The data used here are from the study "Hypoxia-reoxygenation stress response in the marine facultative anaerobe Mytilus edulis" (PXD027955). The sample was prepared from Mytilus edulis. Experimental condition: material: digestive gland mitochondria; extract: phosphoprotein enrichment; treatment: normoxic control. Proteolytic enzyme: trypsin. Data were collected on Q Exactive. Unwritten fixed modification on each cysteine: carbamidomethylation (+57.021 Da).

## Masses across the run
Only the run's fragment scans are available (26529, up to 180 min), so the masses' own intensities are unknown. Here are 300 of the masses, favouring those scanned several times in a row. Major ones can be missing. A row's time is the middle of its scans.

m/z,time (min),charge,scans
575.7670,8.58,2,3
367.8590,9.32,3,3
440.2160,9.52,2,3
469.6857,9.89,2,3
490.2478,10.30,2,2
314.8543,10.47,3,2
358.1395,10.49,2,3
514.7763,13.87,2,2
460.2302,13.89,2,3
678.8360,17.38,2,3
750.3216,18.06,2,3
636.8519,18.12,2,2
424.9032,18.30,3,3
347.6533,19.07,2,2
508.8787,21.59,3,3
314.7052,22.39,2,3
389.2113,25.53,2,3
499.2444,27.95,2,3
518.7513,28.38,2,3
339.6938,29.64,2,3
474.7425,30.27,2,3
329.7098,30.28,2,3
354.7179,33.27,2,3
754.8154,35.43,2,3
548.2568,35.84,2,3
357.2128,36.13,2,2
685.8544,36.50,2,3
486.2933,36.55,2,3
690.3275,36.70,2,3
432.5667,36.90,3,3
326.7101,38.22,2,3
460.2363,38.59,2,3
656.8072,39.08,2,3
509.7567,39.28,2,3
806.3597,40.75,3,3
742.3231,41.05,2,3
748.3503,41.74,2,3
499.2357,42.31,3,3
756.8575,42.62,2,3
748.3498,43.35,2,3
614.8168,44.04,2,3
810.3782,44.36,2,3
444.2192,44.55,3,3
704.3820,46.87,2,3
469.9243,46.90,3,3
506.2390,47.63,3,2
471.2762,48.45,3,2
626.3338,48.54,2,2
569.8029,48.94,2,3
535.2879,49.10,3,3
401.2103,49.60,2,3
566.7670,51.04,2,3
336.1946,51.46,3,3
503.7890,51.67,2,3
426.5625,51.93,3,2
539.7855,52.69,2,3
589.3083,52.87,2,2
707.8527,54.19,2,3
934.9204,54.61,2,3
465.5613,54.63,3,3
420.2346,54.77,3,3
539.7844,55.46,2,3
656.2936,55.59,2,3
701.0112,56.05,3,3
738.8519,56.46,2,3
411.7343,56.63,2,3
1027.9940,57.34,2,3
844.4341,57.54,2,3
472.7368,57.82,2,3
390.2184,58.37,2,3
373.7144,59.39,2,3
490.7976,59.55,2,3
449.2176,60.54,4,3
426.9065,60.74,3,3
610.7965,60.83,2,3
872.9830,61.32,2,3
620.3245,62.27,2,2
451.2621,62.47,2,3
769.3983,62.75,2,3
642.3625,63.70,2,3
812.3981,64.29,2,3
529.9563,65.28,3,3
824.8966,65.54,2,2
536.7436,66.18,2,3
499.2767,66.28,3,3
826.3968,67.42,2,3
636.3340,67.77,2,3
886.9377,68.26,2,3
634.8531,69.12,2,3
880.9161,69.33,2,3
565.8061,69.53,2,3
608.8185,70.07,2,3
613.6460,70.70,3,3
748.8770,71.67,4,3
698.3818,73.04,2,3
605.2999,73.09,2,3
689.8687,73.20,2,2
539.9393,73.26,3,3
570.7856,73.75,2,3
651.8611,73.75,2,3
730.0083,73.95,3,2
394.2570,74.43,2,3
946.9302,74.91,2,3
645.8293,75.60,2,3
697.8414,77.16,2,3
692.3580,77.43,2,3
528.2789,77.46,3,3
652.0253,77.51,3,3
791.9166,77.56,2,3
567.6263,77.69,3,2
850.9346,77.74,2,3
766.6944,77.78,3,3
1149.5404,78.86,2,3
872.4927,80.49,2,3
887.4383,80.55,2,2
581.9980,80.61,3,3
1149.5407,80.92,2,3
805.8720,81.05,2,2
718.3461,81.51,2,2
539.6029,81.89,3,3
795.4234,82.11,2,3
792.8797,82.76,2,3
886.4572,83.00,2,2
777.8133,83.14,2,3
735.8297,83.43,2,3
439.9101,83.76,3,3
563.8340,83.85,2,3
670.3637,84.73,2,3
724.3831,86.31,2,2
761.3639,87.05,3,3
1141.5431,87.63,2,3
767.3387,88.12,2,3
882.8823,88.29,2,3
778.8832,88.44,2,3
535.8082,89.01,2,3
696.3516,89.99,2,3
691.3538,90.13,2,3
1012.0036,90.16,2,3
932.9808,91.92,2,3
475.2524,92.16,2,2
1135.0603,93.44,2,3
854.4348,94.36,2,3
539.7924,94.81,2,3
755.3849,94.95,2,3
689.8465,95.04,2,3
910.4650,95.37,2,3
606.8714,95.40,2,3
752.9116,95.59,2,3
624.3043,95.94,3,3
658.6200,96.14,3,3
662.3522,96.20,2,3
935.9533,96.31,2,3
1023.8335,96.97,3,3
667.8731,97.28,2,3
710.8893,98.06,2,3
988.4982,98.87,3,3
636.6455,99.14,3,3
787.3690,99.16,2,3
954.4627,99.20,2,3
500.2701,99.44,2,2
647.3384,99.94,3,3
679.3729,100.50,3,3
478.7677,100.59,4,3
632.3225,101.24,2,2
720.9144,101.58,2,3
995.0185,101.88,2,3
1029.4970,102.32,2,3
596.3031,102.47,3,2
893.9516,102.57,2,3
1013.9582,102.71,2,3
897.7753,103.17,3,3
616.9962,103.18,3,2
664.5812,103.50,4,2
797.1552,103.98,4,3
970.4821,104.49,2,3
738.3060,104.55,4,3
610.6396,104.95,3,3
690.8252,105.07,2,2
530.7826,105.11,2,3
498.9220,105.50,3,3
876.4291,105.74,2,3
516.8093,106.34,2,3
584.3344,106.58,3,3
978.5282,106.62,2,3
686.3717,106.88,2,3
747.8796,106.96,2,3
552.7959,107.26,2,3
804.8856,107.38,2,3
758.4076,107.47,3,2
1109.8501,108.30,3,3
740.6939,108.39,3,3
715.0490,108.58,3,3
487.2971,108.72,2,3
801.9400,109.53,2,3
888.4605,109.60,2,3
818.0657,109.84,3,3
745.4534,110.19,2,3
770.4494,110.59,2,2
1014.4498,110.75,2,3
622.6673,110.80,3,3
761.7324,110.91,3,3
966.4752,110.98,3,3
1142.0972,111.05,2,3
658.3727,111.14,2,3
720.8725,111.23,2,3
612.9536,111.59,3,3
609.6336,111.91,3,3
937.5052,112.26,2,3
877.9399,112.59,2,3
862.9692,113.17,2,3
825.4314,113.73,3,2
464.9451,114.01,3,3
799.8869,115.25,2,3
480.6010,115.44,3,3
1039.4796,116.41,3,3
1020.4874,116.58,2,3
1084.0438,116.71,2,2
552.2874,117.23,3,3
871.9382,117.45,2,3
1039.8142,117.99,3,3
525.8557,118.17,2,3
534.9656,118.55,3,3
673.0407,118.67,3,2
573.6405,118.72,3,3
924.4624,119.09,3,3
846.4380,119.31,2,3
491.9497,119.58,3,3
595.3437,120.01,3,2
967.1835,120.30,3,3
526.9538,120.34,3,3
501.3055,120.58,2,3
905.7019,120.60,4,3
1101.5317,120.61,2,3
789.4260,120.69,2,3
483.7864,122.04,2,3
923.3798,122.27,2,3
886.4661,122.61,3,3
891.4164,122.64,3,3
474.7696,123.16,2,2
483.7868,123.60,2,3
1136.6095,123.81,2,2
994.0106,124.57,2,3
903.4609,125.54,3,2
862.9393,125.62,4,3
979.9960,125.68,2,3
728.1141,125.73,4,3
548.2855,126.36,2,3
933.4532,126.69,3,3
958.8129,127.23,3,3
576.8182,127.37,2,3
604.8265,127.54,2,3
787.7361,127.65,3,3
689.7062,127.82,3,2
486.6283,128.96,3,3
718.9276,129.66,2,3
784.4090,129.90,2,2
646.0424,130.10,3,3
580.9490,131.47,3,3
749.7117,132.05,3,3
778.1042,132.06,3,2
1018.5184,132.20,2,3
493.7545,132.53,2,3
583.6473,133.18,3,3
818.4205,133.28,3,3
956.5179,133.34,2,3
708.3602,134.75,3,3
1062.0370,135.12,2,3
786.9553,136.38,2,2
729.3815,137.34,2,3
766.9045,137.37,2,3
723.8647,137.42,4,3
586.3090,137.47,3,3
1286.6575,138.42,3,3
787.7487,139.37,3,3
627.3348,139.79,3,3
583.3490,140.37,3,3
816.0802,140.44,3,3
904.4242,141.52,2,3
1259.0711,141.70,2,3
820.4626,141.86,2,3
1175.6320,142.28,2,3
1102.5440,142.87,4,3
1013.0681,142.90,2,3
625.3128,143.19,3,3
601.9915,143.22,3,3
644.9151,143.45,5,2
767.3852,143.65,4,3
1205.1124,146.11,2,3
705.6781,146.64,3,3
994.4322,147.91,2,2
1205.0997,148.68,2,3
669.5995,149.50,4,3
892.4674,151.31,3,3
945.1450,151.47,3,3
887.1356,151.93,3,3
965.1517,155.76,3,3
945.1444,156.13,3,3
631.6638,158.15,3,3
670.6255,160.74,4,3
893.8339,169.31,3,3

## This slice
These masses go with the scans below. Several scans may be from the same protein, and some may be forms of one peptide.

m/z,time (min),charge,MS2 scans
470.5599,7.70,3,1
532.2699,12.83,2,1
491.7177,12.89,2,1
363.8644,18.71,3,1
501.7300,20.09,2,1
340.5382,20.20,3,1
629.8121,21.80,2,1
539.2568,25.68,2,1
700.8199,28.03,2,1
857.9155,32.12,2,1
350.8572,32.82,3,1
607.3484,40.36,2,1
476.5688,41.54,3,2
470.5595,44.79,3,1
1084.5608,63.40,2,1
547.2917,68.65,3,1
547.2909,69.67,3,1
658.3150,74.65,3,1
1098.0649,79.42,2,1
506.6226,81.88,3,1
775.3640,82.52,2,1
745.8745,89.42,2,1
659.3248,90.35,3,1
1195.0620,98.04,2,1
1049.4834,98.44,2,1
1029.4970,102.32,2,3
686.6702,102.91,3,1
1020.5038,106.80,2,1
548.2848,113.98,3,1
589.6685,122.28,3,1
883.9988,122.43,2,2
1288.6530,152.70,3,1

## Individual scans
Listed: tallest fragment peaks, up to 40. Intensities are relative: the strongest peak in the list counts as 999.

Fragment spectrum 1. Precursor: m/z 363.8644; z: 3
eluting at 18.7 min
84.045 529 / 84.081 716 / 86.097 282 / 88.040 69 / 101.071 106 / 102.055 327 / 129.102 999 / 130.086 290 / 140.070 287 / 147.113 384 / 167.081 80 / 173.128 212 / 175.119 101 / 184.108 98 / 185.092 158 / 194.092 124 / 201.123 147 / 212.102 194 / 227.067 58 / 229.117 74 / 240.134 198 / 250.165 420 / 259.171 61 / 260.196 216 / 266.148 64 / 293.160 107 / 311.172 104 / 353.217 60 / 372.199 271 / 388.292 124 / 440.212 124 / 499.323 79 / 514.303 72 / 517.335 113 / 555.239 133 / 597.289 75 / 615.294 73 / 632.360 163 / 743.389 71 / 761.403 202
Peak assignments: 147.11 [y1 +K], 260.20 [y2 +L], 388.29 [y3 +K], 517.34 [y4 +E], 259.17 [y4++], 632.36 [y5 +D], 761.40 [y6 +E], 129.10 [y1-H2O], 130.09 [y1-NH3], 499.32 [y4-H2O], 250.17 [y4-H2O++], 743.39 [y6-H2O], 372.20 [y6-H2O++], 212.10 [b2-H2O], 311.17 [b3-H2O], 440.21 [b4-H2O], 555.24 [b5-H2O], 101.07 [a1], 173.13 [int TV-CO], 201.12 [int TV], 229.12 [int VE], 84.05 [E-H2O immonium], 84.08 [K-NH3 immonium], 86.10 [L/I immonium], 88.04 [D immonium], 102.06 [E immonium]
Peptide: QTVEDEKLK
How sure: almost certain, 99%
Could also be: none close
Protein: HSPA1s (MEDL_58909, A0A8S3UNB4)

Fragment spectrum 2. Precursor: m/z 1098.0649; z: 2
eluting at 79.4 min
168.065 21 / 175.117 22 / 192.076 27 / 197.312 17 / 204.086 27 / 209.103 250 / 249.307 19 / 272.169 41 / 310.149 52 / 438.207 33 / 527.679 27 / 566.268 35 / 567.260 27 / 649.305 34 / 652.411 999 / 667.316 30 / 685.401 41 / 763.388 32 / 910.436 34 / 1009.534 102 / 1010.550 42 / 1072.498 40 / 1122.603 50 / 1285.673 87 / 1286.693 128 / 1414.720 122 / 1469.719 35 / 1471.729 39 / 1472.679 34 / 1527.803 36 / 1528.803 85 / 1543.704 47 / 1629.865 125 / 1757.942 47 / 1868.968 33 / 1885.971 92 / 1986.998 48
Peak assignments: 175.12 [y1 +R], 272.17 [y2 +P], 652.41 [y6], 1009.53 [y9 +QND], 1122.60 [y10 +I], 1285.67 [y11 +Y], 1414.72 [y12 +E], 1527.80 [y13 +I], 209.10 [b2 +AH], 310.15 [b3 +T], 438.21 [b4 +Q], 566.27 [b5 +Q], 667.32 [b6 +T], 1072.50 [b9 +IEY], 649.31 [b6-H2O], 1528.80 [y13 isotope]
Peptide: AHTQQTIEYIQNDPGILPR picked at isotope +1
How sure: more likely than not, 80%
Could also be: none close
Protein: MICOS complex subunit (MEDL_54355, A0A8S3UHE8), if the peptide is right

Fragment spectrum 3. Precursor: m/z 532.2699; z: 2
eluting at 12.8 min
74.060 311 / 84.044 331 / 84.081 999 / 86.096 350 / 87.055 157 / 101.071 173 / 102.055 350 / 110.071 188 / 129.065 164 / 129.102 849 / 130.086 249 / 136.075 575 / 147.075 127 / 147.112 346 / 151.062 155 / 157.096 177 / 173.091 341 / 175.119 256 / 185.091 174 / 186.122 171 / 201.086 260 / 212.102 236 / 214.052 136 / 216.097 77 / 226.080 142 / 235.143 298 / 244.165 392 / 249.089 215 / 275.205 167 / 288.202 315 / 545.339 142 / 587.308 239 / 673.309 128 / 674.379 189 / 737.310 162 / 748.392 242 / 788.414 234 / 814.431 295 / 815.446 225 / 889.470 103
Peak assignments: 147.11 [y1 +K], 244.17 [y2 +P], 587.31 [y5 +SQQ], 814.43 [y7 +NL], 249.09 [b2 +TM(ox)], 129.10 [y1-H2O], 130.09 [y1-NH3], 185.09 [b2-CH4SO], 673.31 [b6-H2O], 74.06 [a1], 84.04 [Q-NH3 immonium], 84.08 [K-NH3 immonium], 86.10 [L/I immonium], 87.06 [N immonium], 101.07 [Q immonium]
Peptide: TM(ox)NLSQQPK picked at isotope +1
How sure: almost certain, 99%
Could also be: none close
Protein: non-specific serine/threonine protein kinase (MEDL_68198, A0A8S3VL10)

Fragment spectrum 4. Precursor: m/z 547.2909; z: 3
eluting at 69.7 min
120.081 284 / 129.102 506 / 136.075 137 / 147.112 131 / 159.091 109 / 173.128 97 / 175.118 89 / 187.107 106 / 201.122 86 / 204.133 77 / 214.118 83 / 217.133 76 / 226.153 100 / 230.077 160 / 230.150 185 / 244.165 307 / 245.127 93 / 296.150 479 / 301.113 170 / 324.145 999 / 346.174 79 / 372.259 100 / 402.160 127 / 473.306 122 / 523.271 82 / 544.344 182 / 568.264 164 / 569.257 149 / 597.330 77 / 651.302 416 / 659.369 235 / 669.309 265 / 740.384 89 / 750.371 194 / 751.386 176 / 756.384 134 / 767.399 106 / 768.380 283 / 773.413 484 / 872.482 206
Peak assignments: 147.11 [y1 +K], 244.17 [y2 +P], 372.26 [y3 +K], 473.31 [y4 +T], 544.34 [y5 +A], 659.37 [y6 +D], 773.41 [y7 +N], 872.48 [y8 +V], 324.15 [b2 +HW], 568.26 [b4 +PF], 669.31 [b5 +T], 768.38 [b6 +V], 129.10 [y1-H2O], 226.15 [y2-H2O], 756.38 [y7-NH3], 651.30 [b5-H2O], 750.37 [b6-H2O], 296.15 [a2], 740.38 [a6], 173.13 [int TV-CO], 201.12 [int TV], 214.12 [int VN], 217.13 [int PF-CO], 230.08 [int ND], 230.15 [int TK], 245.13 [int PF], 301.11 [int NDA], 346.17 [int PFT], 402.16 [int NDAT], 120.08 [F immonium], 159.09 [W immonium]
Peptide: HWPFTVVNDATKPK
How sure: almost certain, 99%
Could also be: none close
Protein: HSPA1s (MEDL_58909, A0A8S3UNB4)

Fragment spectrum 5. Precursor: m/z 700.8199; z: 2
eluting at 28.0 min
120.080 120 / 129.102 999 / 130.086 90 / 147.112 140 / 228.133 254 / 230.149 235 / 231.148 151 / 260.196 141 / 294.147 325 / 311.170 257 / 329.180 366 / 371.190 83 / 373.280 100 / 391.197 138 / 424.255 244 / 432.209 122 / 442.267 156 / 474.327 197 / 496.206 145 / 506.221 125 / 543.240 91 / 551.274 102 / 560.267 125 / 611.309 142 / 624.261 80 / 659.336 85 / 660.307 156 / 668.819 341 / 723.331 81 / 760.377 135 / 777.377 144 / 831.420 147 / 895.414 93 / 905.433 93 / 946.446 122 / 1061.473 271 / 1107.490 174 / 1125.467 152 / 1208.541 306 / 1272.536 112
Peak assignments: 147.11 [y1 +K], 294.15 [y2 +M(ox)], 496.21 [y4 +SD], 624.26 [y5 +Q], 723.33 [y6 +V], 895.41 [y8 +AT], 1125.47 [y10 +DD], 1272.54 [y11 +F], 391.20 [b3 +KFD], 506.22 [b4 +D], 777.38 [b7 +ATV], 905.43 [b8 +Q], 1107.49 [b10 +SD], 129.10 [y1-H2O], 130.09 [y1-NH3], 230.15 [y2-CH4SO], 432.21 [y4-CH4SO], 560.27 [y5-CH4SO], 659.34 [y6-CH4SO], 760.38 [y7-CH4SO], 831.42 [y8-CH4SO], 946.45 [y9-CH4SO], 1061.47 [y10-CH4SO], 1208.54 [y11-CH4SO], 668.82 [prec-CH4SO++], 311.17 [int TVQ-H2O], 329.18 [int TVQ], 120.08 [F immonium]
Peptide: KFDDATVQSDM(ox)K
How sure: almost certain, 99%
Could also be: none close
Protein: HSPA1s (MEDL_58909, A0A8S3UNB4)

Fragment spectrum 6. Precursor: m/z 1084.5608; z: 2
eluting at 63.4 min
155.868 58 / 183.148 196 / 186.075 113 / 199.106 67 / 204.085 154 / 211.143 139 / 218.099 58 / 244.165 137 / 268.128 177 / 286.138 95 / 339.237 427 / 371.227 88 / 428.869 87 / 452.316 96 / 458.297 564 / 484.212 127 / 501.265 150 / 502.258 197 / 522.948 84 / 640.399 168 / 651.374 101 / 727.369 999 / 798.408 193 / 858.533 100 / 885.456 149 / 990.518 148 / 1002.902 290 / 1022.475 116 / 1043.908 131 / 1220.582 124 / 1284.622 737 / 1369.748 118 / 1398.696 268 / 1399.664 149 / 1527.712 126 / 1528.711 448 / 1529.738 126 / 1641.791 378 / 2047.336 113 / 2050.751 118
Peak assignments: 244.17 [y2 +PK], 502.26 [y5 +GSN], 727.37 [y7 +PQ], 798.41 [y8 +A], 1284.62 [y12], 1399.66 [y13 +N(deam)], 1528.71 [y14 +E], 1641.79 [y15 +I], 885.46 [y16++ +K], 990.52 [y18++ +PI], 286.14 [b3 +STP], 640.40 [b6 +IKI], 268.13 [b3-H2O], 183.15 [int PI-CO], 199.11 [int TP], 211.14 [int PI], 339.24 [int PIK], 371.23 [int KIE], 484.21 [int PQGSN]
Peptide: STPIKIEN(deam)PNQFAPQGSNPK
How sure: highly likely, 85%
Could also be: STPIKIENPNQFAPQGSNPK picked at isotope +1 (less likely, 5%)
Protein: ADD (MEDL_12448, A0A8S3QPR8)

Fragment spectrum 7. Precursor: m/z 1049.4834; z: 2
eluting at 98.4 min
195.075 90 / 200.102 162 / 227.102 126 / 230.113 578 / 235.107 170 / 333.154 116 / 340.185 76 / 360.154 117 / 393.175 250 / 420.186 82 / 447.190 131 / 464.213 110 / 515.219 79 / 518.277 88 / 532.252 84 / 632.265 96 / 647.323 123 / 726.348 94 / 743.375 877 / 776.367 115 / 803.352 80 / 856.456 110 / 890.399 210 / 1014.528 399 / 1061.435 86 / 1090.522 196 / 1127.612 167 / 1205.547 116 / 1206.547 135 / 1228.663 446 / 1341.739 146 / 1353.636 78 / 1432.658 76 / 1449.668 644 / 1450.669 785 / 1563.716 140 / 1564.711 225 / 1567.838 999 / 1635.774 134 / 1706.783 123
Peak assignments: 518.28 [y4], 647.32 [y5 +E], 776.37 [y6 +E], 890.40 [y7 +N], 1090.52 [y9 +SI], 1205.55 [y10 +D], 1449.67 [y12 +PF], 1563.72 [y13 +N], 230.11 [b2 +TQ], 393.18 [b3 +Y], 464.21 [b4 +A], 447.19 [b4-NH3], 632.27 [b6-NH3], 360.15 [int PFD], 420.19 [int YAAN], 1206.55 [y10 isotope], 1450.67 [y12 isotope], 1564.71 [y13 isotope]
Peptide: TQYAANPFDSINEEEIEK
How sure: almost certain, 99%
Could also be: none close
Protein: ADD (MEDL_12448, A0A8S3QPR8)

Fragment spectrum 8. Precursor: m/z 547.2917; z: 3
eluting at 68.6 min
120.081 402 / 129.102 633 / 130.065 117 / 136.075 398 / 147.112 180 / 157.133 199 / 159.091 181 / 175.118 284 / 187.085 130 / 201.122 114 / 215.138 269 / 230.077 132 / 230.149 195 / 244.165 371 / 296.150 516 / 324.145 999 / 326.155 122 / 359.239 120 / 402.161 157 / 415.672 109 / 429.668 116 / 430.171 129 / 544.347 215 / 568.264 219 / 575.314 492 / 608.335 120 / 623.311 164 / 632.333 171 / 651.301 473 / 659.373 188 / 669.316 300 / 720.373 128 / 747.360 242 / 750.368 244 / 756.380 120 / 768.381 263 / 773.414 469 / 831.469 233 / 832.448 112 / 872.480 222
The same precursor as scan 4. Shared peaks include scan 4's b5, b6, y1, y2, y5, y6, y7 and y8.
Peak assignments: 147.11 [y1 +K], 244.17 [y2 +P], 544.35 [y5 +ATK], 659.37 [y6 +D], 773.41 [y7 +N], 872.48 [y8 +V], 324.15 [b2 +HW], 568.26 [b4 +PF], 669.32 [b5 +T], 768.38 [b6 +V], 129.10 [y1-H2O], 756.38 [y7-NH3], 651.30 [b5-H2O], 326.16 [b5-H2O++], 750.37 [b6-H2O], 296.15 [a2], 201.12 [int TV], 230.08 [int ND], 230.15 [int TK], 402.16 [int NDAT], 120.08 [F immonium], 159.09 [W immonium]
Peptide: HWPFTVVNDATKPK
How sure: almost certain, 99%
Could also be: none close
Protein: HSPA1s (MEDL_58909, A0A8S3UNB4)

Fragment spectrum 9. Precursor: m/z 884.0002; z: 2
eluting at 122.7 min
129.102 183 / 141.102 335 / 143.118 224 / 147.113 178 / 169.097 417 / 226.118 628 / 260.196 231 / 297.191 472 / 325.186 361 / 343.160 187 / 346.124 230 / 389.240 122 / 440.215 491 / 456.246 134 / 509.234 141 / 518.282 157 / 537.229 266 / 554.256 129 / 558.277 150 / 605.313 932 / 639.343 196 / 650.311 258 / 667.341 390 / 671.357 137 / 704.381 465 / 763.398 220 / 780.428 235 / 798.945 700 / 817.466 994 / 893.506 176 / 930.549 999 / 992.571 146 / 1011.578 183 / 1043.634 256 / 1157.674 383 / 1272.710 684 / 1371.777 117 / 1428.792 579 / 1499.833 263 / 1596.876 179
Peak assignments: 147.11 [y1 +K], 260.20 [y2 +I], 389.24 [y3 +E], 518.28 [y4 +E], 605.31 [y5 +S], 704.38 [y6 +V], 817.47 [y7 +L], 930.55 [y8 +I], 1043.63 [y9 +L], 1157.67 [y10 +N], 1272.71 [y11 +D], 1371.78 [y12 +V], 1428.79 [y13 +G], 1499.83 [y14 +A], 1596.88 [y15 +P], 798.95 [y15++], 129.10 [y1-H2O], 143.12 [a2], 141.10 [int PA-CO], 169.10 [int PA], 226.12 [int PAG], 325.19 [int VPAG], 343.16 [int DNL], 346.12 [int SEE], 440.22 [int PAGVD], 456.25 [int DNLI], 554.26 [int PAGVDN]
Peptide: AVPAGVDNLILVSEEIK
How sure: almost certain, 99%
Could also be: none close
Protein: ADD (MEDL_12448, A0A8S3QPR8)

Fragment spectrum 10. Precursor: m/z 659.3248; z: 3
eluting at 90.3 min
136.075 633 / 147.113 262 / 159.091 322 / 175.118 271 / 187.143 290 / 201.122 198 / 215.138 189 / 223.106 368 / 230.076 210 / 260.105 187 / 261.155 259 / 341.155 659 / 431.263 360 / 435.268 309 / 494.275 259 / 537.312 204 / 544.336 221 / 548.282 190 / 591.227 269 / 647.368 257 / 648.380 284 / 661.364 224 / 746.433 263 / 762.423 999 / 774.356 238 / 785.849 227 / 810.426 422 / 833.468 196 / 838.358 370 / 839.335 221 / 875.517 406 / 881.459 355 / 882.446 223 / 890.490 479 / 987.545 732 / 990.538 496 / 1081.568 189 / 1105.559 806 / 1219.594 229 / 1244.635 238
Peak assignments: 147.11 [y1 +K], 261.16 [y2 +N], 431.26 [y4 +GI], 544.34 [y5 +L], 746.43 [y7 +TT], 833.47 [y8 +S], 890.49 [y9 +G], 987.55 [y10 +P], 494.28 [y10++]
Peptide: VDMQGETIDPGSTTLGINK
How sure: highly likely, 90%
Could also be: none close
Protein: ADD (MEDL_12448, A0A8S3QPR8)

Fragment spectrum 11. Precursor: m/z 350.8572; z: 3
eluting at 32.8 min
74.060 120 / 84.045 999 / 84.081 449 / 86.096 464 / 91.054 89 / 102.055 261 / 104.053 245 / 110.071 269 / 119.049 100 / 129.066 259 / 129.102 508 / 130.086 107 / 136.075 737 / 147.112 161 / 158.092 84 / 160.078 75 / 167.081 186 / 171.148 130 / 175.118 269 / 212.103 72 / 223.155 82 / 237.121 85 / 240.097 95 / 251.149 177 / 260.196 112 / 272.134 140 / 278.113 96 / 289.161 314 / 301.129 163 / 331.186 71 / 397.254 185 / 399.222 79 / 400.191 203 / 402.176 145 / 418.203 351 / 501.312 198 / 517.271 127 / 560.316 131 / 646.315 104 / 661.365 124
Peak assignments: 175.12 [y1 +R], 289.16 [y2 +N], 418.20 [y3 +E], 517.27 [y4 +V], 646.32 [y5 +E], 158.09 [y1-NH3], 272.13 [y2-NH3], 400.19 [y3-H2O], 84.05 [E-H2O immonium], 84.08 [K-NH3 immonium], 86.10 [L/I immonium], 102.06 [E immonium], 136.08 [Y immonium]
Peptide: YKIEVENR
How sure: almost certain, 98%
Could also be: none close
Protein: ADD (MEDL_12448, A0A8S3QPR8)

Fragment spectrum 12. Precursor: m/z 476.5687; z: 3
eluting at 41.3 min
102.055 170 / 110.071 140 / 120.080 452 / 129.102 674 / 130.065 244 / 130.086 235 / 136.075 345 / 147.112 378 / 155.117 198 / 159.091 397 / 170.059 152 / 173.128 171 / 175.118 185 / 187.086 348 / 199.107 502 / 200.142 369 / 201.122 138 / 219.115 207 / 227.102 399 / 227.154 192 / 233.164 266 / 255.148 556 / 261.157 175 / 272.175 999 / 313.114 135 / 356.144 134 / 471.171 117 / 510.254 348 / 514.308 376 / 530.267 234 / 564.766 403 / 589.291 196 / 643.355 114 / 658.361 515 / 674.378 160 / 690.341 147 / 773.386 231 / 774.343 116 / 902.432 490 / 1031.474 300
Peak assignments: 147.11 [y1 +K], 514.31 [y4 +PNR], 658.36 [y6 +GS], 773.39 [y7 +D], 902.43 [y8 +E], 1031.47 [y9 +E], 564.77 [y10++ +P], 129.10 [y1-H2O], 130.09 [y1-NH3], 272.18 [a2], 356.14 [int PEE], 471.17 [int PEED], 102.06 [E immonium], 159.09 [W immonium]
Peptide: WIPEEDGSPNRK
How sure: almost certain, 99%
Could also be: none close
Protein: ADD (MEDL_12448, A0A8S3QPR8)

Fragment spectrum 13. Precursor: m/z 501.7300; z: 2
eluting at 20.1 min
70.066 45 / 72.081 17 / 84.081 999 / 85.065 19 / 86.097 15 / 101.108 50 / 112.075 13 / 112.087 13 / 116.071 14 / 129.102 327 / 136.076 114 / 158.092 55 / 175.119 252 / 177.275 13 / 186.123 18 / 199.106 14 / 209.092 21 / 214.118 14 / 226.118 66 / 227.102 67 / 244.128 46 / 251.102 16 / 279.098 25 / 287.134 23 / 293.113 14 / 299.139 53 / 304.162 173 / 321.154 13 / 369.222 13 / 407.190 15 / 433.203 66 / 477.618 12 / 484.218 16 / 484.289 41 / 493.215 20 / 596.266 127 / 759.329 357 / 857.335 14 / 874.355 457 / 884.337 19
Peak assignments: 175.12 [y1 +R], 304.16 [y2 +E], 433.20 [y3 +E], 596.27 [y4 +Y], 759.33 [y5 +Y], 874.36 [y6 +D], 244.13 [b2 +KD], 407.19 [b3 +Y], 158.09 [y1-NH3], 287.13 [y2-NH3], 857.34 [y6-NH3], 226.12 [b2-H2O], 227.10 [b2-NH3], 101.11 [a1], 493.22 [prec-NH3++], 251.10 [int DY-CO], 279.10 [int DY], 293.11 [int YE], 84.08 [K-NH3 immonium], 112.09 [R-NH3 immonium], 136.08 [Y immonium]
Peptide: KDYYEER
How sure: almost certain, 99%
Could also be: none close
Protein: ADD (MEDL_12448, A0A8S3QPR8)

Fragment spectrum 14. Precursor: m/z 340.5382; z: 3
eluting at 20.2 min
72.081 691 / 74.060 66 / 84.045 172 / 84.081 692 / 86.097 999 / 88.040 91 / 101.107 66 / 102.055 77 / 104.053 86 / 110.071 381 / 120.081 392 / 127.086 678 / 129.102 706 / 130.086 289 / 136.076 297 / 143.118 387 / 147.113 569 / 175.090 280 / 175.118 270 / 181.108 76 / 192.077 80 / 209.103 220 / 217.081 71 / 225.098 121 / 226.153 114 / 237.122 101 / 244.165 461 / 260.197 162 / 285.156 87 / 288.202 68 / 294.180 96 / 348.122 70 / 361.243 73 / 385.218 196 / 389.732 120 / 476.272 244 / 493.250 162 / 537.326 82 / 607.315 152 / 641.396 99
Peak assignments: 147.11 [y1 +K], 74.06 [y1++], 244.17 [y2 +P], 641.40 [y6], 389.73 [y7++ +H], 129.10 [y1-H2O], 130.09 [y1-NH3], 226.15 [y2-H2O], 143.12 [a2], 181.11 [int AH-CO], 209.10 [int AH], 285.16 [int ANV], 72.08 [V immonium], 84.08 [K-NH3 immonium], 86.10 [L/I immonium], 101.11 [K immonium], 110.07 [H immonium]
Peptide: AVAHANVLPK
How sure: highly likely, 90%
Could also be: none close
Protein: Sperm-associated antigen 6 (MEDL_45220, A0A8S3TQ98)

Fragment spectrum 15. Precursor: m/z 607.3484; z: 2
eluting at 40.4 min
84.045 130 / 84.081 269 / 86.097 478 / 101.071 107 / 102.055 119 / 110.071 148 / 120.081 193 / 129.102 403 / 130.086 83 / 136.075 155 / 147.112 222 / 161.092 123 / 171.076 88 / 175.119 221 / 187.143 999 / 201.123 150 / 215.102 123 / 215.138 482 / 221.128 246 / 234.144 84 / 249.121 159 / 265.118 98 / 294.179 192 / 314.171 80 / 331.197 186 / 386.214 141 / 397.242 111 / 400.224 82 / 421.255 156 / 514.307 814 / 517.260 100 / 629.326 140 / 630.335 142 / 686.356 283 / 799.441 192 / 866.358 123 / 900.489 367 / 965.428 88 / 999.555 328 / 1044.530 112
Peak assignments: 147.11 [y1 +K], 514.31 [y4 +PNR], 686.36 [y6 +GD], 799.44 [y7 +I], 400.22 [y7++], 900.49 [y8 +T], 999.56 [y9 +V], 215.14 [b2 +TI], 129.10 [y1-H2O], 130.09 [y1-NH3], 397.24 [b4-H2O], 187.14 [a2], 201.12 [int VT], 84.08 [K-NH3 immonium], 86.10 [L/I immonium]
Peptide: TIVTIGDPNRK
How sure: almost certain, 99%
Could also be: none close
Protein: non-specific serine/threonine protein kinase (MEDL_68198, A0A8S3VL10)

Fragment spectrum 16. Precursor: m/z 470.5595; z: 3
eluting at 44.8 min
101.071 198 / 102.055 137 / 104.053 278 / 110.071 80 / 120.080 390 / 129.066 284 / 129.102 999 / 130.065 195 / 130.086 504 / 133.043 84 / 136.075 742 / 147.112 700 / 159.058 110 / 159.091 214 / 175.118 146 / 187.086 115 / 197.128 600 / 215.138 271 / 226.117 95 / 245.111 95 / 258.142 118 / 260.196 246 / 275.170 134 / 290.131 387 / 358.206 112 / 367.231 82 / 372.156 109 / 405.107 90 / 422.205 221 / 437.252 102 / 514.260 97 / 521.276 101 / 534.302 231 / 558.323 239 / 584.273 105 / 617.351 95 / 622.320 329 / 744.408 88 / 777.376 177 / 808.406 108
Peak assignments: 147.11 [y1 +K], 260.20 [y2 +I], 617.35 [y5 +DEI], 777.38 [y6 +C], 584.27 [y9++ +M(ox)DK], 129.10 [y1-H2O], 130.09 [y1-NH3], 372.16 [b3-H2O], 102.06 [a1], 215.14 [a2], 405.11 [int CDE], 104.05 [M immonium], 133.04 [C(cam) immonium]
Peptide: EIM(ox)DKCDEIIK
How sure: almost certain, 99%
Could also be: none close
Protein: HSPA1s (MEDL_58909, A0A8S3UNB4)
Likely interfering peptide: MWTVM(ox)QK/2 at m/z 470.22, with 275.17 [y2], 422.21 [y3], 521.28 [y4], 622.32 [y5], 808.41 [y6]

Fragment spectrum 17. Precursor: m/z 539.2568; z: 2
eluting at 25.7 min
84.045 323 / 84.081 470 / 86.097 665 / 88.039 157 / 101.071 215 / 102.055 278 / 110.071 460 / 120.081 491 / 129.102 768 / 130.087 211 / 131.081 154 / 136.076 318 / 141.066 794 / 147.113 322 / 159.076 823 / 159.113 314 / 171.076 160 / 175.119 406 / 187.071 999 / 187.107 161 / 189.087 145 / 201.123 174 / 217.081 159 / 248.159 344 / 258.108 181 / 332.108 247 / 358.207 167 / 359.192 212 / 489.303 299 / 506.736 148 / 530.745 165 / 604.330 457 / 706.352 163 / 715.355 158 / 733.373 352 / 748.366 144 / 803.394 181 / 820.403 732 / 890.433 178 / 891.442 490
Peak assignments: 147.11 [y1 +K], 248.16 [y2 +T], 489.30 [y4 +LQ], 604.33 [y5 +D], 733.37 [y6 +E], 820.40 [y7 +S], 891.44 [y8 +A], 187.07 [b2 +AD], 258.11 [b3 +A], 129.10 [y1-H2O], 130.09 [y1-NH3], 358.21 [y3-H2O], 359.19 [y3-NH3], 715.36 [y6-H2O], 159.08 [a2], 530.75 [prec-NH3++], 189.09 [int SE-CO], 217.08 [int SE], 332.11 [int SED], 84.05 [E-H2O immonium], 84.08 [K-NH3 immonium], 86.10 [L/I immonium], 88.04 [D immonium], 101.07 [Q immonium], 102.06 [E immonium]
Peptide: ADASEDLQTK
How sure: almost certain, 99%
Could also be: none close
Protein: Sperm-associated antigen 6 (MEDL_45220, A0A8S3TQ98)

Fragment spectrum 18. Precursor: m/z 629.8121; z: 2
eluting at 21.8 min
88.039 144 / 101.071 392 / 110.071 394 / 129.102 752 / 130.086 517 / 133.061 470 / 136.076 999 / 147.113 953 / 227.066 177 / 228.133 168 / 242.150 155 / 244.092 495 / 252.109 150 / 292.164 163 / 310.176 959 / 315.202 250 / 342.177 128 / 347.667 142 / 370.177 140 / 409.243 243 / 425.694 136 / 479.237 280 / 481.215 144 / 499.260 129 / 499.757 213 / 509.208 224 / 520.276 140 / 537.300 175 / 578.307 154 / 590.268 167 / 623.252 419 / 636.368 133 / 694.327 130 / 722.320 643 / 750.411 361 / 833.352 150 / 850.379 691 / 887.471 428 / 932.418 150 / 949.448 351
Peak assignments: 147.11 [y1 +K], 310.18 [y2 +Y], 409.24 [y3 +V], 537.30 [y4 +Q], 636.37 [y5 +V], 750.41 [y6 +N], 887.47 [y7 +H], 244.09 [b2 +DQ], 509.21 [b4 +QH], 623.25 [b5 +N], 722.32 [b6 +V], 850.38 [b7 +Q], 425.69 [b7++], 949.45 [b8 +V], 129.10 [y1-H2O], 130.09 [y1-NH3], 292.16 [y2-H2O], 520.28 [y4-NH3], 499.76 [y8-NH3++], 227.07 [b2-NH3], 833.35 [b7-NH3], 932.42 [b8-NH3], 88.04 [a1], 481.22 [a4], 694.33 [a6], 228.13 [int VQ], 252.11 [int HN], 342.18 [int NVQ], 479.24 [int QHNV], 101.07 [Q immonium], 110.07 [H immonium], 136.08 [Y immonium]
Peptide: DQQHNVQVYK
How sure: almost certain, 99%
Could also be: none close
Protein: ADD (MEDL_12448, A0A8S3QPR8)

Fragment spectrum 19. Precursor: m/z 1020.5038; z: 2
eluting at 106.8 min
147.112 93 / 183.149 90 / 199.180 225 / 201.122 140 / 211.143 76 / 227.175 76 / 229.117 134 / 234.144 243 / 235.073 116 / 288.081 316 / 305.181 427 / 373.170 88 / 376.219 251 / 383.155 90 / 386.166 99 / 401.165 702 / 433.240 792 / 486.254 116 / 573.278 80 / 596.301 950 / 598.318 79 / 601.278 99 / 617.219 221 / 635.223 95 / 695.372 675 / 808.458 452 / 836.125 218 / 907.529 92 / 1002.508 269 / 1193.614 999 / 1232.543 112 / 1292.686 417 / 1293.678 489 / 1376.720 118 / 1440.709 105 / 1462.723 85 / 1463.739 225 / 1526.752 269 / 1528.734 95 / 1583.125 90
Peak assignments: 147.11 [y1 +K], 234.14 [y2 +S], 305.18 [y3 +A], 376.22 [y4 +A], 433.24 [y5 +G], 596.30 [y6 +Y], 695.37 [y7 +V], 808.46 [y8 +I], 907.53 [y9 +V], 1193.61 [y12 +GDN], 1292.69 [y13 +V], 1526.75 [y15 +SM(ox)], 229.12 [b2 +LD], 401.17 [b4 +GD], 601.28 [b6 +LS], 1232.54 [b12], 383.16 [b4-H2O], 201.12 [a2], 373.17 [a4], 235.07 [int SM(ox)], 288.08 [int DGD], 386.17 [int VGDN], 1293.68 [y13 isotope]
Peptide: LDGDLSM(ox)VGDNVIVYGAASK
How sure: almost certain, 99%
Could also be: none close
Protein: ADD (MEDL_12448, A0A8S3QPR8)

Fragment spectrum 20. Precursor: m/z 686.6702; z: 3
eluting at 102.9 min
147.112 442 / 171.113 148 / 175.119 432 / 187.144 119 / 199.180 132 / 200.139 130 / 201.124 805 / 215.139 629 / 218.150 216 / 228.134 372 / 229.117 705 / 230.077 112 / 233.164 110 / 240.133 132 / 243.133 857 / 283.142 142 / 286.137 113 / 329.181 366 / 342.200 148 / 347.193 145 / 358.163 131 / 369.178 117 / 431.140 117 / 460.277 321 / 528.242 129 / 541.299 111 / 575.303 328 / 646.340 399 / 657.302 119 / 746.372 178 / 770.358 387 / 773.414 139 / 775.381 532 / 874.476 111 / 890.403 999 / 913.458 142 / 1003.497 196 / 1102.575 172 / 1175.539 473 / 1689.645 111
Peak assignments: 147.11 [y1 +K], 218.15 [y2 +A], 347.19 [y3 +E], 460.28 [y4 +I], 575.30 [y5 +D], 646.34 [y6 +A], 775.38 [y7 +E], 890.40 [y8 +D], 1003.50 [y9 +L], 1175.54 [y11 +GD], 243.13 [b2 +IE], 342.20 [b3 +V], 541.30 [b5 +QA], 770.36 [b7 +ND], 200.14 [y2-H2O], 201.12 [y2-NH3], 329.18 [y3-H2O], 215.14 [a2], 171.11 [int LG], 228.13 [int VQ], 229.12 [int EV], 230.08 [int ND], 286.14 [int DLG], 358.16 [int LDE], 431.14 [int DEAD]
Peptide: IEVQANDLGDLDEADIEAK
How sure: almost certain, 99%
Could also be: none close
Protein: DSTN (MEDL_23198, A0A8S3RR89)

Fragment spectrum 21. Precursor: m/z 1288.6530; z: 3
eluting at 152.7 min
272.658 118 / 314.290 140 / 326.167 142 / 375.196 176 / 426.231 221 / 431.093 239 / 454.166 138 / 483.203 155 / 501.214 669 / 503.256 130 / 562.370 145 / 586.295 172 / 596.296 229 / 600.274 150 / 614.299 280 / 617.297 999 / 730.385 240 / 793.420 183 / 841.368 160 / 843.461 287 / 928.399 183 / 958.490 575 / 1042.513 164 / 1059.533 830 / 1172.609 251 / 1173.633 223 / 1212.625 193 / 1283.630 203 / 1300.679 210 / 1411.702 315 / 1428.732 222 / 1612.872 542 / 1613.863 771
Peak assignments: 375.20 [y3 +NNK], 503.26 [y4 +Q], 617.30 [y5 +N], 730.39 [y6 +L], 843.46 [y7 +L], 958.49 [y8 +D], 1059.53 [y9 +T], 1172.61 [y10 +I], 1300.68 [y11 +Q], 1428.73 [y12 +Q], 1612.87 [y14 +AL], 501.21 [b4], 614.30 [b5 +I], 600.27 [y5-NH3], 1042.51 [y9-NH3], 1411.70 [y12-NH3], 483.20 [b4-H2O], 596.30 [b5-H2O], 426.23 [int PTNL], 1613.86 [y14 isotope]
Peptide: ELEEIINEQISEGNDPTNLIALQQITDLLNQNNK
How sure: highly likely, 90%
Could also be: none close
Protein: ADD (MEDL_12448, A0A8S3QPR8)

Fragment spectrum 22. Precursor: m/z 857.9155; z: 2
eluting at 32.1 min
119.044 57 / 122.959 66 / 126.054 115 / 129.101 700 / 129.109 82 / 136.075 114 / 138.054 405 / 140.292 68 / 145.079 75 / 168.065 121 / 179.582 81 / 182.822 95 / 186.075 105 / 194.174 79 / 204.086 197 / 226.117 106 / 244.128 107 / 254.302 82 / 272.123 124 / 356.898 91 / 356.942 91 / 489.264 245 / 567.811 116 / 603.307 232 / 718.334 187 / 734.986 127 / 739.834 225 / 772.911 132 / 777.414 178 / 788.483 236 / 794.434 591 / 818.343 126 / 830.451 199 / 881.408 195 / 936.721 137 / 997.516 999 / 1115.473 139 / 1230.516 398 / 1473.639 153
Peak assignments: 489.26 [y5], 603.31 [y6 +N], 718.33 [y7 +D], 881.41 [y8 +Y], 1230.52 [y11 +DSF], 1473.64 [y13 +DK], 129.10 [y1-H2O], 272.12 [int PSS], 136.08 [Y immonium]
Peptide: IKDKDSFYDNPSSAK
How sure: highly likely, 90%
Could also be: none close
Protein: Tetraspanin (MEDL_37698, A0A8S3SXV7)

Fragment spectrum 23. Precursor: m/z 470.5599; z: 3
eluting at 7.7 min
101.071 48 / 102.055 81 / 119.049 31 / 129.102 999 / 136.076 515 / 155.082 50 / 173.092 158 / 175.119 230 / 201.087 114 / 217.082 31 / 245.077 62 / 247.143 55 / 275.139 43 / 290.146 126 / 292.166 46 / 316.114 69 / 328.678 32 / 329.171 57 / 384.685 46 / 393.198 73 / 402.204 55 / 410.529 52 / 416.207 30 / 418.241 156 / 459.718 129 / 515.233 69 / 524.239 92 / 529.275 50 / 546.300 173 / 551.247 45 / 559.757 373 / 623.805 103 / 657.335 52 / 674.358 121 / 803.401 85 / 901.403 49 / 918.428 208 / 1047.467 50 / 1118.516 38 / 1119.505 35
Peak assignments: 175.12 [y1 +R], 290.15 [y2 +D], 418.24 [y3 +K], 546.30 [y4 +Q], 674.36 [y5 +Q], 803.40 [y6 +E], 402.20 [y6++], 918.43 [y7 +D], 459.72 [y7++], 1047.47 [y8 +E], 524.24 [y8++], 1118.52 [y9 +A], 559.76 [y9++], 623.81 [y10++ +K], 416.21 [y10+++], 292.17 [b2 +YK], 529.28 [y4-NH3], 657.34 [y5-NH3], 328.68 [y5-H2O++], 329.17 [y5-NH3++], 393.20 [y6-H2O++], 901.40 [y7-NH3], 515.23 [y8-H2O++], 551.25 [y9-NH3++], 275.14 [b2-NH3], 173.09 [int AE-CO], 201.09 [int AE], 217.08 [int ED-CO], 245.08 [int ED], 316.11 [int AED], 101.07 [Q immonium], 102.06 [E immonium], 136.08 [Y immonium]
Peptide: YKAEDEQQKDR
How sure: almost certain, 99%
Could also be: none close
Protein: HSPA1s (MEDL_58909, A0A8S3UNB4)

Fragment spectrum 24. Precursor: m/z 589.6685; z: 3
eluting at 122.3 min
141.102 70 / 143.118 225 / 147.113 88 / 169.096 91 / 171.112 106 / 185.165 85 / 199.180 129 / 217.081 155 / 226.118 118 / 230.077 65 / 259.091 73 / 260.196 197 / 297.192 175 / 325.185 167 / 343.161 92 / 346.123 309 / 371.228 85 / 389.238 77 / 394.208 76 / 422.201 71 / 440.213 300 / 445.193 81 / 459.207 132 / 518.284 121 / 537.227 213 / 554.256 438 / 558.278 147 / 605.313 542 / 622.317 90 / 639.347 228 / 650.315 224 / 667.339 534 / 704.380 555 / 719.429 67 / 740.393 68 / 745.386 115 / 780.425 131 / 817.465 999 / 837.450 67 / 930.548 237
The same neutral mass as scan 9, in a different charge state and at about the same time. The peaks in common include scan 9's y1, y2, y3, y4, y5, y6, y7 and y8.
Peak assignments: 147.11 [y1 +K], 260.20 [y2 +I], 389.24 [y3 +E], 518.28 [y4 +E], 605.31 [y5 +S], 704.38 [y6 +V], 817.47 [y7 +L], 930.55 [y8 +I], 171.11 [b2 +AV], 837.45 [b9], 371.23 [y3-H2O], 143.12 [a2], 141.10 [int PA-CO], 169.10 [int PA], 217.08 [int SE], 226.12 [int PAG], 230.08 [int DN], 259.09 [int EE], 325.19 [int VPAG], 343.16 [int DNL], 346.12 [int SEE], 440.21 [int PAGVD], 445.19 [int VSEE], 459.21 [int SEEI], 554.26 [int PAGVDN]
Peptide: AVPAGVDNLILVSEEIK
How sure: almost certain, 99%
Could also be: none close
Protein: ADD (MEDL_12448, A0A8S3QPR8)

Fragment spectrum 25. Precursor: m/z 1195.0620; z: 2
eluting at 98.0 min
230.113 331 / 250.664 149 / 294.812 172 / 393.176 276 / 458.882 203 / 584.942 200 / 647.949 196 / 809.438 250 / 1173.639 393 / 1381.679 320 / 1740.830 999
Compared with scan 7, this peptide measures about 291.16 Da heavier. Recurring here: scan 7's b2 and b3. Shifted by that mass: that scan's y4 to 809.44 (y6 here), y9 to 1381.68 (y11 here), y12 to 1740.83 (y14 here).
Peak assignments: 809.44 [y6], 1381.68 [y11], 1740.83 [y14 +PFD], 230.11 [b2 +TQ], 393.18 [b3 +Y]
Peptide: TQYAANPFDSINEEEIEKYK
How sure: highly likely, 90%
Could also be: none close
Protein: ADD (MEDL_12448, A0A8S3QPR8)

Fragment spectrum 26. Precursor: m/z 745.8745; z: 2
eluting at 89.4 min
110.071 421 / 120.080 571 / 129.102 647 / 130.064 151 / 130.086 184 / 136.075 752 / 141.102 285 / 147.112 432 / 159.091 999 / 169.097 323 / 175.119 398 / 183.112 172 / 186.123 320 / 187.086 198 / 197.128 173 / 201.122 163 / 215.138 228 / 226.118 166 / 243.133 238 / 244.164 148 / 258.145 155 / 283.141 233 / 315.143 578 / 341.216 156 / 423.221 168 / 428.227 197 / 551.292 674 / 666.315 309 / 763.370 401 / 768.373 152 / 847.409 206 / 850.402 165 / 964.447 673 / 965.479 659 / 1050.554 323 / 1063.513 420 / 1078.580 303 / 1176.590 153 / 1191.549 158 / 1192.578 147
Peak assignments: 175.12 [y1 +R], 551.29 [y4 +NYV], 666.32 [y5 +N(deam)], 763.37 [y6 +P], 850.40 [y7 +S], 964.45 [y8 +N], 1063.51 [y9 +V], 1176.59 [y10 +L], 315.14 [b3 +AGW], 428.23 [b4 +L], 136.08 [Y immonium], 159.09 [W immonium]
Peptide: AGWLVNSPN(deam)NYVR
How sure: highly likely, 95%
Could also be: none close
Protein: ADD (MEDL_12448, A0A8S3QPR8)

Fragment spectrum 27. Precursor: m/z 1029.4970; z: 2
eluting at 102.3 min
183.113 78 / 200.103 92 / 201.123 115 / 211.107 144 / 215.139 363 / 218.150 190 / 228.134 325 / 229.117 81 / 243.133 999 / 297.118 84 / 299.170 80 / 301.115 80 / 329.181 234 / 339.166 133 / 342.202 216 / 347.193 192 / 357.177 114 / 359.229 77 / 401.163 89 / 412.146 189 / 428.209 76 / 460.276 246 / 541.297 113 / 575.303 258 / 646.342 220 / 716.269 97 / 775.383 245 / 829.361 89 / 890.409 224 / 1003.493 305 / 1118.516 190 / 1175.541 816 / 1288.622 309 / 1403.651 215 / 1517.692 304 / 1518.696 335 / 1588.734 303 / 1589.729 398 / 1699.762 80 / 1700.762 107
The same neutral mass as scan 20, at another charge. The peaks in common include scan 20's y3, y4, y5, y6, y7, y8, y9 and y11.
Peak assignments: 218.15 [y2 +AK], 347.19 [y3 +E], 460.28 [y4 +I], 575.30 [y5 +D], 646.34 [y6 +A], 775.38 [y7 +E], 890.41 [y8 +D], 1003.49 [y9 +L], 1118.52 [y10 +D], 1175.54 [y11 +G], 1288.62 [y12 +L], 1403.65 [y13 +D], 1517.69 [y14 +N], 1588.73 [y15 +A], 243.13 [b2 +IE], 342.20 [b3 +V], 541.30 [b5 +QA], 201.12 [y2-NH3], 329.18 [y3-H2O], 1699.76 [y16-NH3], 215.14 [a2], 200.10 [int QA], 211.11 [int EV-H2O], 228.13 [int VQ], 229.12 [int EV], 299.17 [int VQA], 301.12 [int AND], 339.17 [int EVQ-H2O], 357.18 [int EVQ], 1518.70 [y14 isotope], 1589.73 [y15 isotope], 1700.76 [y16-NH3 isotope]
Peptide: IEVQANDLGDLDEADIEAK
How sure: almost certain, 99%
Could also be: none close
Protein: DSTN (MEDL_23198, A0A8S3RR89)

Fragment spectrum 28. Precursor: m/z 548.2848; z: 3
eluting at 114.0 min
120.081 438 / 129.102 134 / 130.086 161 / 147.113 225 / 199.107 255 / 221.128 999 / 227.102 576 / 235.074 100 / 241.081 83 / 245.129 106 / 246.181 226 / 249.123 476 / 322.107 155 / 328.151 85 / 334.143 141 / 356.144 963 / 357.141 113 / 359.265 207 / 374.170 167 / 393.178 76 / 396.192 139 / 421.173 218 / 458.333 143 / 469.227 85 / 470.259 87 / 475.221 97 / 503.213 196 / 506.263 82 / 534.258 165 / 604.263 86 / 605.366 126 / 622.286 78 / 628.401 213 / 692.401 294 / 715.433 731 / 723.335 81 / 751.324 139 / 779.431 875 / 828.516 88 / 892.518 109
Peak assignments: 147.11 [y1 +K], 246.18 [y2 +V], 359.27 [y3 +L], 458.33 [y4 +V], 605.37 [y5 +M(ox)], 692.40 [y6 +S], 779.43 [y7 +S], 892.52 [y8 +I], 249.12 [b2 +TF], 396.19 [b3 +F], 622.29 [b5 +PE], 751.32 [b6 +E], 129.10 [y1-H2O], 130.09 [y1-NH3], 628.40 [y6-CH4SO], 715.43 [y7-CH4SO], 828.52 [y8-CH4SO], 221.13 [a2], 723.34 [a6], 199.11 [int PE-CO], 227.10 [int PE], 235.07 [int SM(ox)], 245.13 [int FP], 322.11 [int SSM(ox)], 334.14 [int SM(ox)V], 356.14 [int PEE], 374.17 [int FPE], 421.17 [int SSM(ox)V], 469.23 [int PEEI], 503.21 [int FPEE], 120.08 [F immonium]
Peptide: TFFPEEISSM(ox)VLVK
How sure: almost certain, 99%
Could also be: none close
Protein: HSPA1s (MEDL_58909, A0A8S3UNB4)

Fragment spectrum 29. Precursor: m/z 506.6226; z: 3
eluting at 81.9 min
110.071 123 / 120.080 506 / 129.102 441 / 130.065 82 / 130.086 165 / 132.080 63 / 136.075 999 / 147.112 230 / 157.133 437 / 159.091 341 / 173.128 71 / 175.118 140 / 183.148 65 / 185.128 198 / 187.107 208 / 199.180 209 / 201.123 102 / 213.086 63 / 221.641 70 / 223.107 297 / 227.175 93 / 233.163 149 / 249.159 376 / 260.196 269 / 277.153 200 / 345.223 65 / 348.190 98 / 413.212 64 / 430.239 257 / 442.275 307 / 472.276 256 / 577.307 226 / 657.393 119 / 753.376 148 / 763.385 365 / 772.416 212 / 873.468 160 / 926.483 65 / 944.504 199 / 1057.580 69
Peak assignments: 147.11 [y1 +K], 260.20 [y2 +I], 472.28 [y4 +PD], 657.39 [y6 +GK], 772.42 [y7 +N(deam)], 873.47 [y8 +T], 944.50 [y9 +A], 1057.58 [y10 +I], 185.13 [b2 +AL], 348.19 [b3 +Y], 129.10 [y1-H2O], 130.09 [y1-NH3], 926.48 [y9-H2O], 157.13 [a2], 199.18 [int LI-CO], 213.09 [int PD], 227.18 [int LI], 249.16 [int LY-CO], 277.15 [int LY], 136.08 [Y immonium]
Peptide: ALYLIATN(deam)GKPDIK
How sure: almost certain, 99%
Could also be: none close
Protein: non-specific serine/threonine protein kinase (MEDL_68198, A0A8S3VL10)

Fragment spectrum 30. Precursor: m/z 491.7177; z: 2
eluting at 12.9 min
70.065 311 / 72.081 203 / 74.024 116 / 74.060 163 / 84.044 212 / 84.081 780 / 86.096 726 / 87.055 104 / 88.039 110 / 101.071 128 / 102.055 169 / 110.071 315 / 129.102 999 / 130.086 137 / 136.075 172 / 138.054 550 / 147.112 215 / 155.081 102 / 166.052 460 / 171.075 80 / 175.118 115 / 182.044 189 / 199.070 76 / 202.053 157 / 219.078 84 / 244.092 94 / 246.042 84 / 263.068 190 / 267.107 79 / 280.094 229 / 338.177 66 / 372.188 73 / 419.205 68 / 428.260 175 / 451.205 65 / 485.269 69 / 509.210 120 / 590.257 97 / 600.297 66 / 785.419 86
Peak assignments: 166.05 [y1 +M(ox)], 280.09 [y2 +N], 219.08 [b2 +AM(ox)], 590.26 [b5 +KDQ], 102.06 [y1-CH4SO], 263.07 [y2-NH3], 155.08 [b2-CH4SO], 372.19 [int KDQ], 485.27 [int KDQL], 84.04 [Q-NH3 immonium], 84.08 [K-NH3 immonium], 86.10 [L/I immonium], 87.06 [N immonium], 88.04 [D immonium], 101.07 [Q immonium]
Peptide: AM(ox)KDQLNM(ox)
How sure: almost certain, 98%
Could also be: none close
Protein: Tetraspanin (MEDL_37698, A0A8S3SXV7)

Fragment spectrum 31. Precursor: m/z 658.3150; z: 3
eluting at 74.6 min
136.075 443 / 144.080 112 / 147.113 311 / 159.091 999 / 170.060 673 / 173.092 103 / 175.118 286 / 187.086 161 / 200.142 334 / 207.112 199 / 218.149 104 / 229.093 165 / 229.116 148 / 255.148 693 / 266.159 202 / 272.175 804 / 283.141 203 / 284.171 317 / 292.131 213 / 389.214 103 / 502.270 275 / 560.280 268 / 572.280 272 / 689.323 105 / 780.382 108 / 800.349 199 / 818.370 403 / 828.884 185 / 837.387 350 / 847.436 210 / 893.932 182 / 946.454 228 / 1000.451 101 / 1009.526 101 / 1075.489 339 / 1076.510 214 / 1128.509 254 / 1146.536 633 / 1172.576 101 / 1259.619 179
Peak assignments: 147.11 [y1 +K], 284.17 [y2 +H], 207.11 [y3++ +E], 560.28 [y4 +F], 689.32 [y5 +E], 818.37 [y6 +E], 946.45 [y7 +K], 1075.49 [y8 +E], 1146.54 [y9 +A], 1259.62 [y10 +L], 837.39 [y14++], 893.93 [y15++ +L], 266.16 [y2-H2O], 800.35 [y6-H2O], 828.88 [y14-NH3++], 272.18 [a2], 229.09 [int NN], 229.12 [int LD], 159.09 [W immonium]
Peptide: WLDANNLAEKEEFEHK
How sure: almost certain, 99%
Could also be: none close
Protein: HSPA1s (MEDL_58909, A0A8S3UNB4)

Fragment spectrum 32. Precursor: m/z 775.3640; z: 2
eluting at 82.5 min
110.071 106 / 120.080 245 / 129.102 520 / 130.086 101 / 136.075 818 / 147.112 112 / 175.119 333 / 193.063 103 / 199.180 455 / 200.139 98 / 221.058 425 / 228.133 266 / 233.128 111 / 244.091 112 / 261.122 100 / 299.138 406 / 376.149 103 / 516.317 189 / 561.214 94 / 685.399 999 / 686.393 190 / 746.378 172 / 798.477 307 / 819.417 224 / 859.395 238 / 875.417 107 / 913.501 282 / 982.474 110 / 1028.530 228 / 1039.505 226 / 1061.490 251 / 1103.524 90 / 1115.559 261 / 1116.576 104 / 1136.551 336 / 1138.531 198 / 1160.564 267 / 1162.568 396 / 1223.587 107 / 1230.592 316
Peak assignments: 175.12 [y1 +R], 516.32 [y4 +LLD], 819.42 [y7 +SES], 982.47 [y8 +Y], 1039.51 [y9 +G], 1136.55 [y10 +P], 1223.59 [y11 +S], 299.14 [a2], 136.08 [Y immonium]
Peptide: YYSPGYSESLLDR
How sure: almost certain, 99%
Could also be: none close
Protein: Sperm-associated antigen 6 (MEDL_45220, A0A8S3TQ98)

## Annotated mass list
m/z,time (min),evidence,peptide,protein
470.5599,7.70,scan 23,YKAEDEQQKDR,HSPA1s (A0A8S3UNB4)
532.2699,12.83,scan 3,TM(ox)NLSQQPK picked at isotope +1,non-specific serine/threonine protein kinase (A0A8S3VL10)
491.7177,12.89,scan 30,AM(ox)KDQLNM(ox),Tetraspanin (A0A8S3SXV7)
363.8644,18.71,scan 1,QTVEDEKLK,HSPA1s (A0A8S3UNB4)
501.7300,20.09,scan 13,KDYYEER,ADD (A0A8S3QPR8)
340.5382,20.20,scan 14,AVAHANVLPK,Sperm-associated antigen 6 (A0A8S3TQ98)
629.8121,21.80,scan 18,DQQHNVQVYK,ADD (A0A8S3QPR8)
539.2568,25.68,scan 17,ADASEDLQTK,Sperm-associated antigen 6 (A0A8S3TQ98)
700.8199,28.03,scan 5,KFDDATVQSDM(ox)K,HSPA1s (A0A8S3UNB4)
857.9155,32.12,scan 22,IKDKDSFYDNPSSAK,Tetraspanin (A0A8S3SXV7)
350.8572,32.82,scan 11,YKIEVENR,ADD (A0A8S3QPR8)
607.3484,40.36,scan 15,TIVTIGDPNRK,non-specific serine/threonine protein kinase (A0A8S3VL10)
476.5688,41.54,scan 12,WIPEEDGSPNRK,ADD (A0A8S3QPR8)
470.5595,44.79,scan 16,EIM(ox)DKCDEIIK,HSPA1s (A0A8S3UNB4)
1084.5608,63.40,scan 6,STPIKIEN(deam)PNQFAPQGSNPK,ADD (A0A8S3QPR8)
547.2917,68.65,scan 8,HWPFTVVNDATKPK,HSPA1s (A0A8S3UNB4)
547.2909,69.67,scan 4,HWPFTVVNDATKPK,HSPA1s (A0A8S3UNB4)
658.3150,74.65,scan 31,WLDANNLAEKEEFEHK,HSPA1s (A0A8S3UNB4)
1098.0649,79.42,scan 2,AHTQQTIEYIQNDPGILPR picked at isotope +1 (uncertain),"MICOS complex subunit (A0A8S3UHE8), if the peptide is right"
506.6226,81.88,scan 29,ALYLIATN(deam)GKPDIK,non-specific serine/threonine protein kinase (A0A8S3VL10)
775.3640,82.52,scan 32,YYSPGYSESLLDR,Sperm-associated antigen 6 (A0A8S3TQ98)
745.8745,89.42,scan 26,AGWLVNSPN(deam)NYVR,ADD (A0A8S3QPR8)
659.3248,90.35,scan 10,VDMQGETIDPGSTTLGINK,ADD (A0A8S3QPR8)
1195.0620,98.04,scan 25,TQYAANPFDSINEEEIEKYK,ADD (A0A8S3QPR8)
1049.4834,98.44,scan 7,TQYAANPFDSINEEEIEK,ADD (A0A8S3QPR8)
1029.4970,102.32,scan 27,IEVQANDLGDLDEADIEAK,DSTN (A0A8S3RR89)
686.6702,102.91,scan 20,IEVQANDLGDLDEADIEAK,DSTN (A0A8S3RR89)
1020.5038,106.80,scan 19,LDGDLSM(ox)VGDNVIVYGAASK,ADD (A0A8S3QPR8)
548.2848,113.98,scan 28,TFFPEEISSM(ox)VLVK,HSPA1s (A0A8S3UNB4)
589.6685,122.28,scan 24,AVPAGVDNLILVSEEIK,ADD (A0A8S3QPR8)
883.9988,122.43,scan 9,AVPAGVDNLILVSEEIK,ADD (A0A8S3QPR8)
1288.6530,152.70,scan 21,ELEEIINEQISEGNDPTNLIALQQITDLLNQNNK,ADD (A0A8S3QPR8)

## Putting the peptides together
- Scans 1, 4, 5, 8, 16, 23, 28 and 31: 7 peptides of HSPA1s (MEDL_58909, A0A8S3UNB4). These scans cover residues 247-272, 283-296, 695-705, 721-729 and 739-765 of its 823 residues.
- Scans 3, 15 and 29: 3 peptides of non-specific serine/threonine protein kinase (MEDL_68198, A0A8S3VL10). These scans cover residues 305-315, 346-354 and 522-535 of its 594 residues.
- Scans 6, 7, 9, 10, 11, 12, 13, 18, 19, 21, 24, 25 and 26: 12 peptides of ADD (MEDL_12448, A0A8S3QPR8). These scans cover residues 62-95, 186-204, 317-333, 426-438, 455-486, 497-503, 530-549 and 555-590 of its 744 residues.
- Scans 14, 17 and 32: 3 peptides of Sperm-associated antigen 6 (MEDL_45220, A0A8S3TQ98). These scans cover residues 373-382, 390-399 and 488-500 of its 507 residues.
- Scans 22 and 30: 2 peptides of Tetraspanin (MEDL_37698, A0A8S3SXV7). These scans cover residues 194-208 and 266-273 of its 273 residues.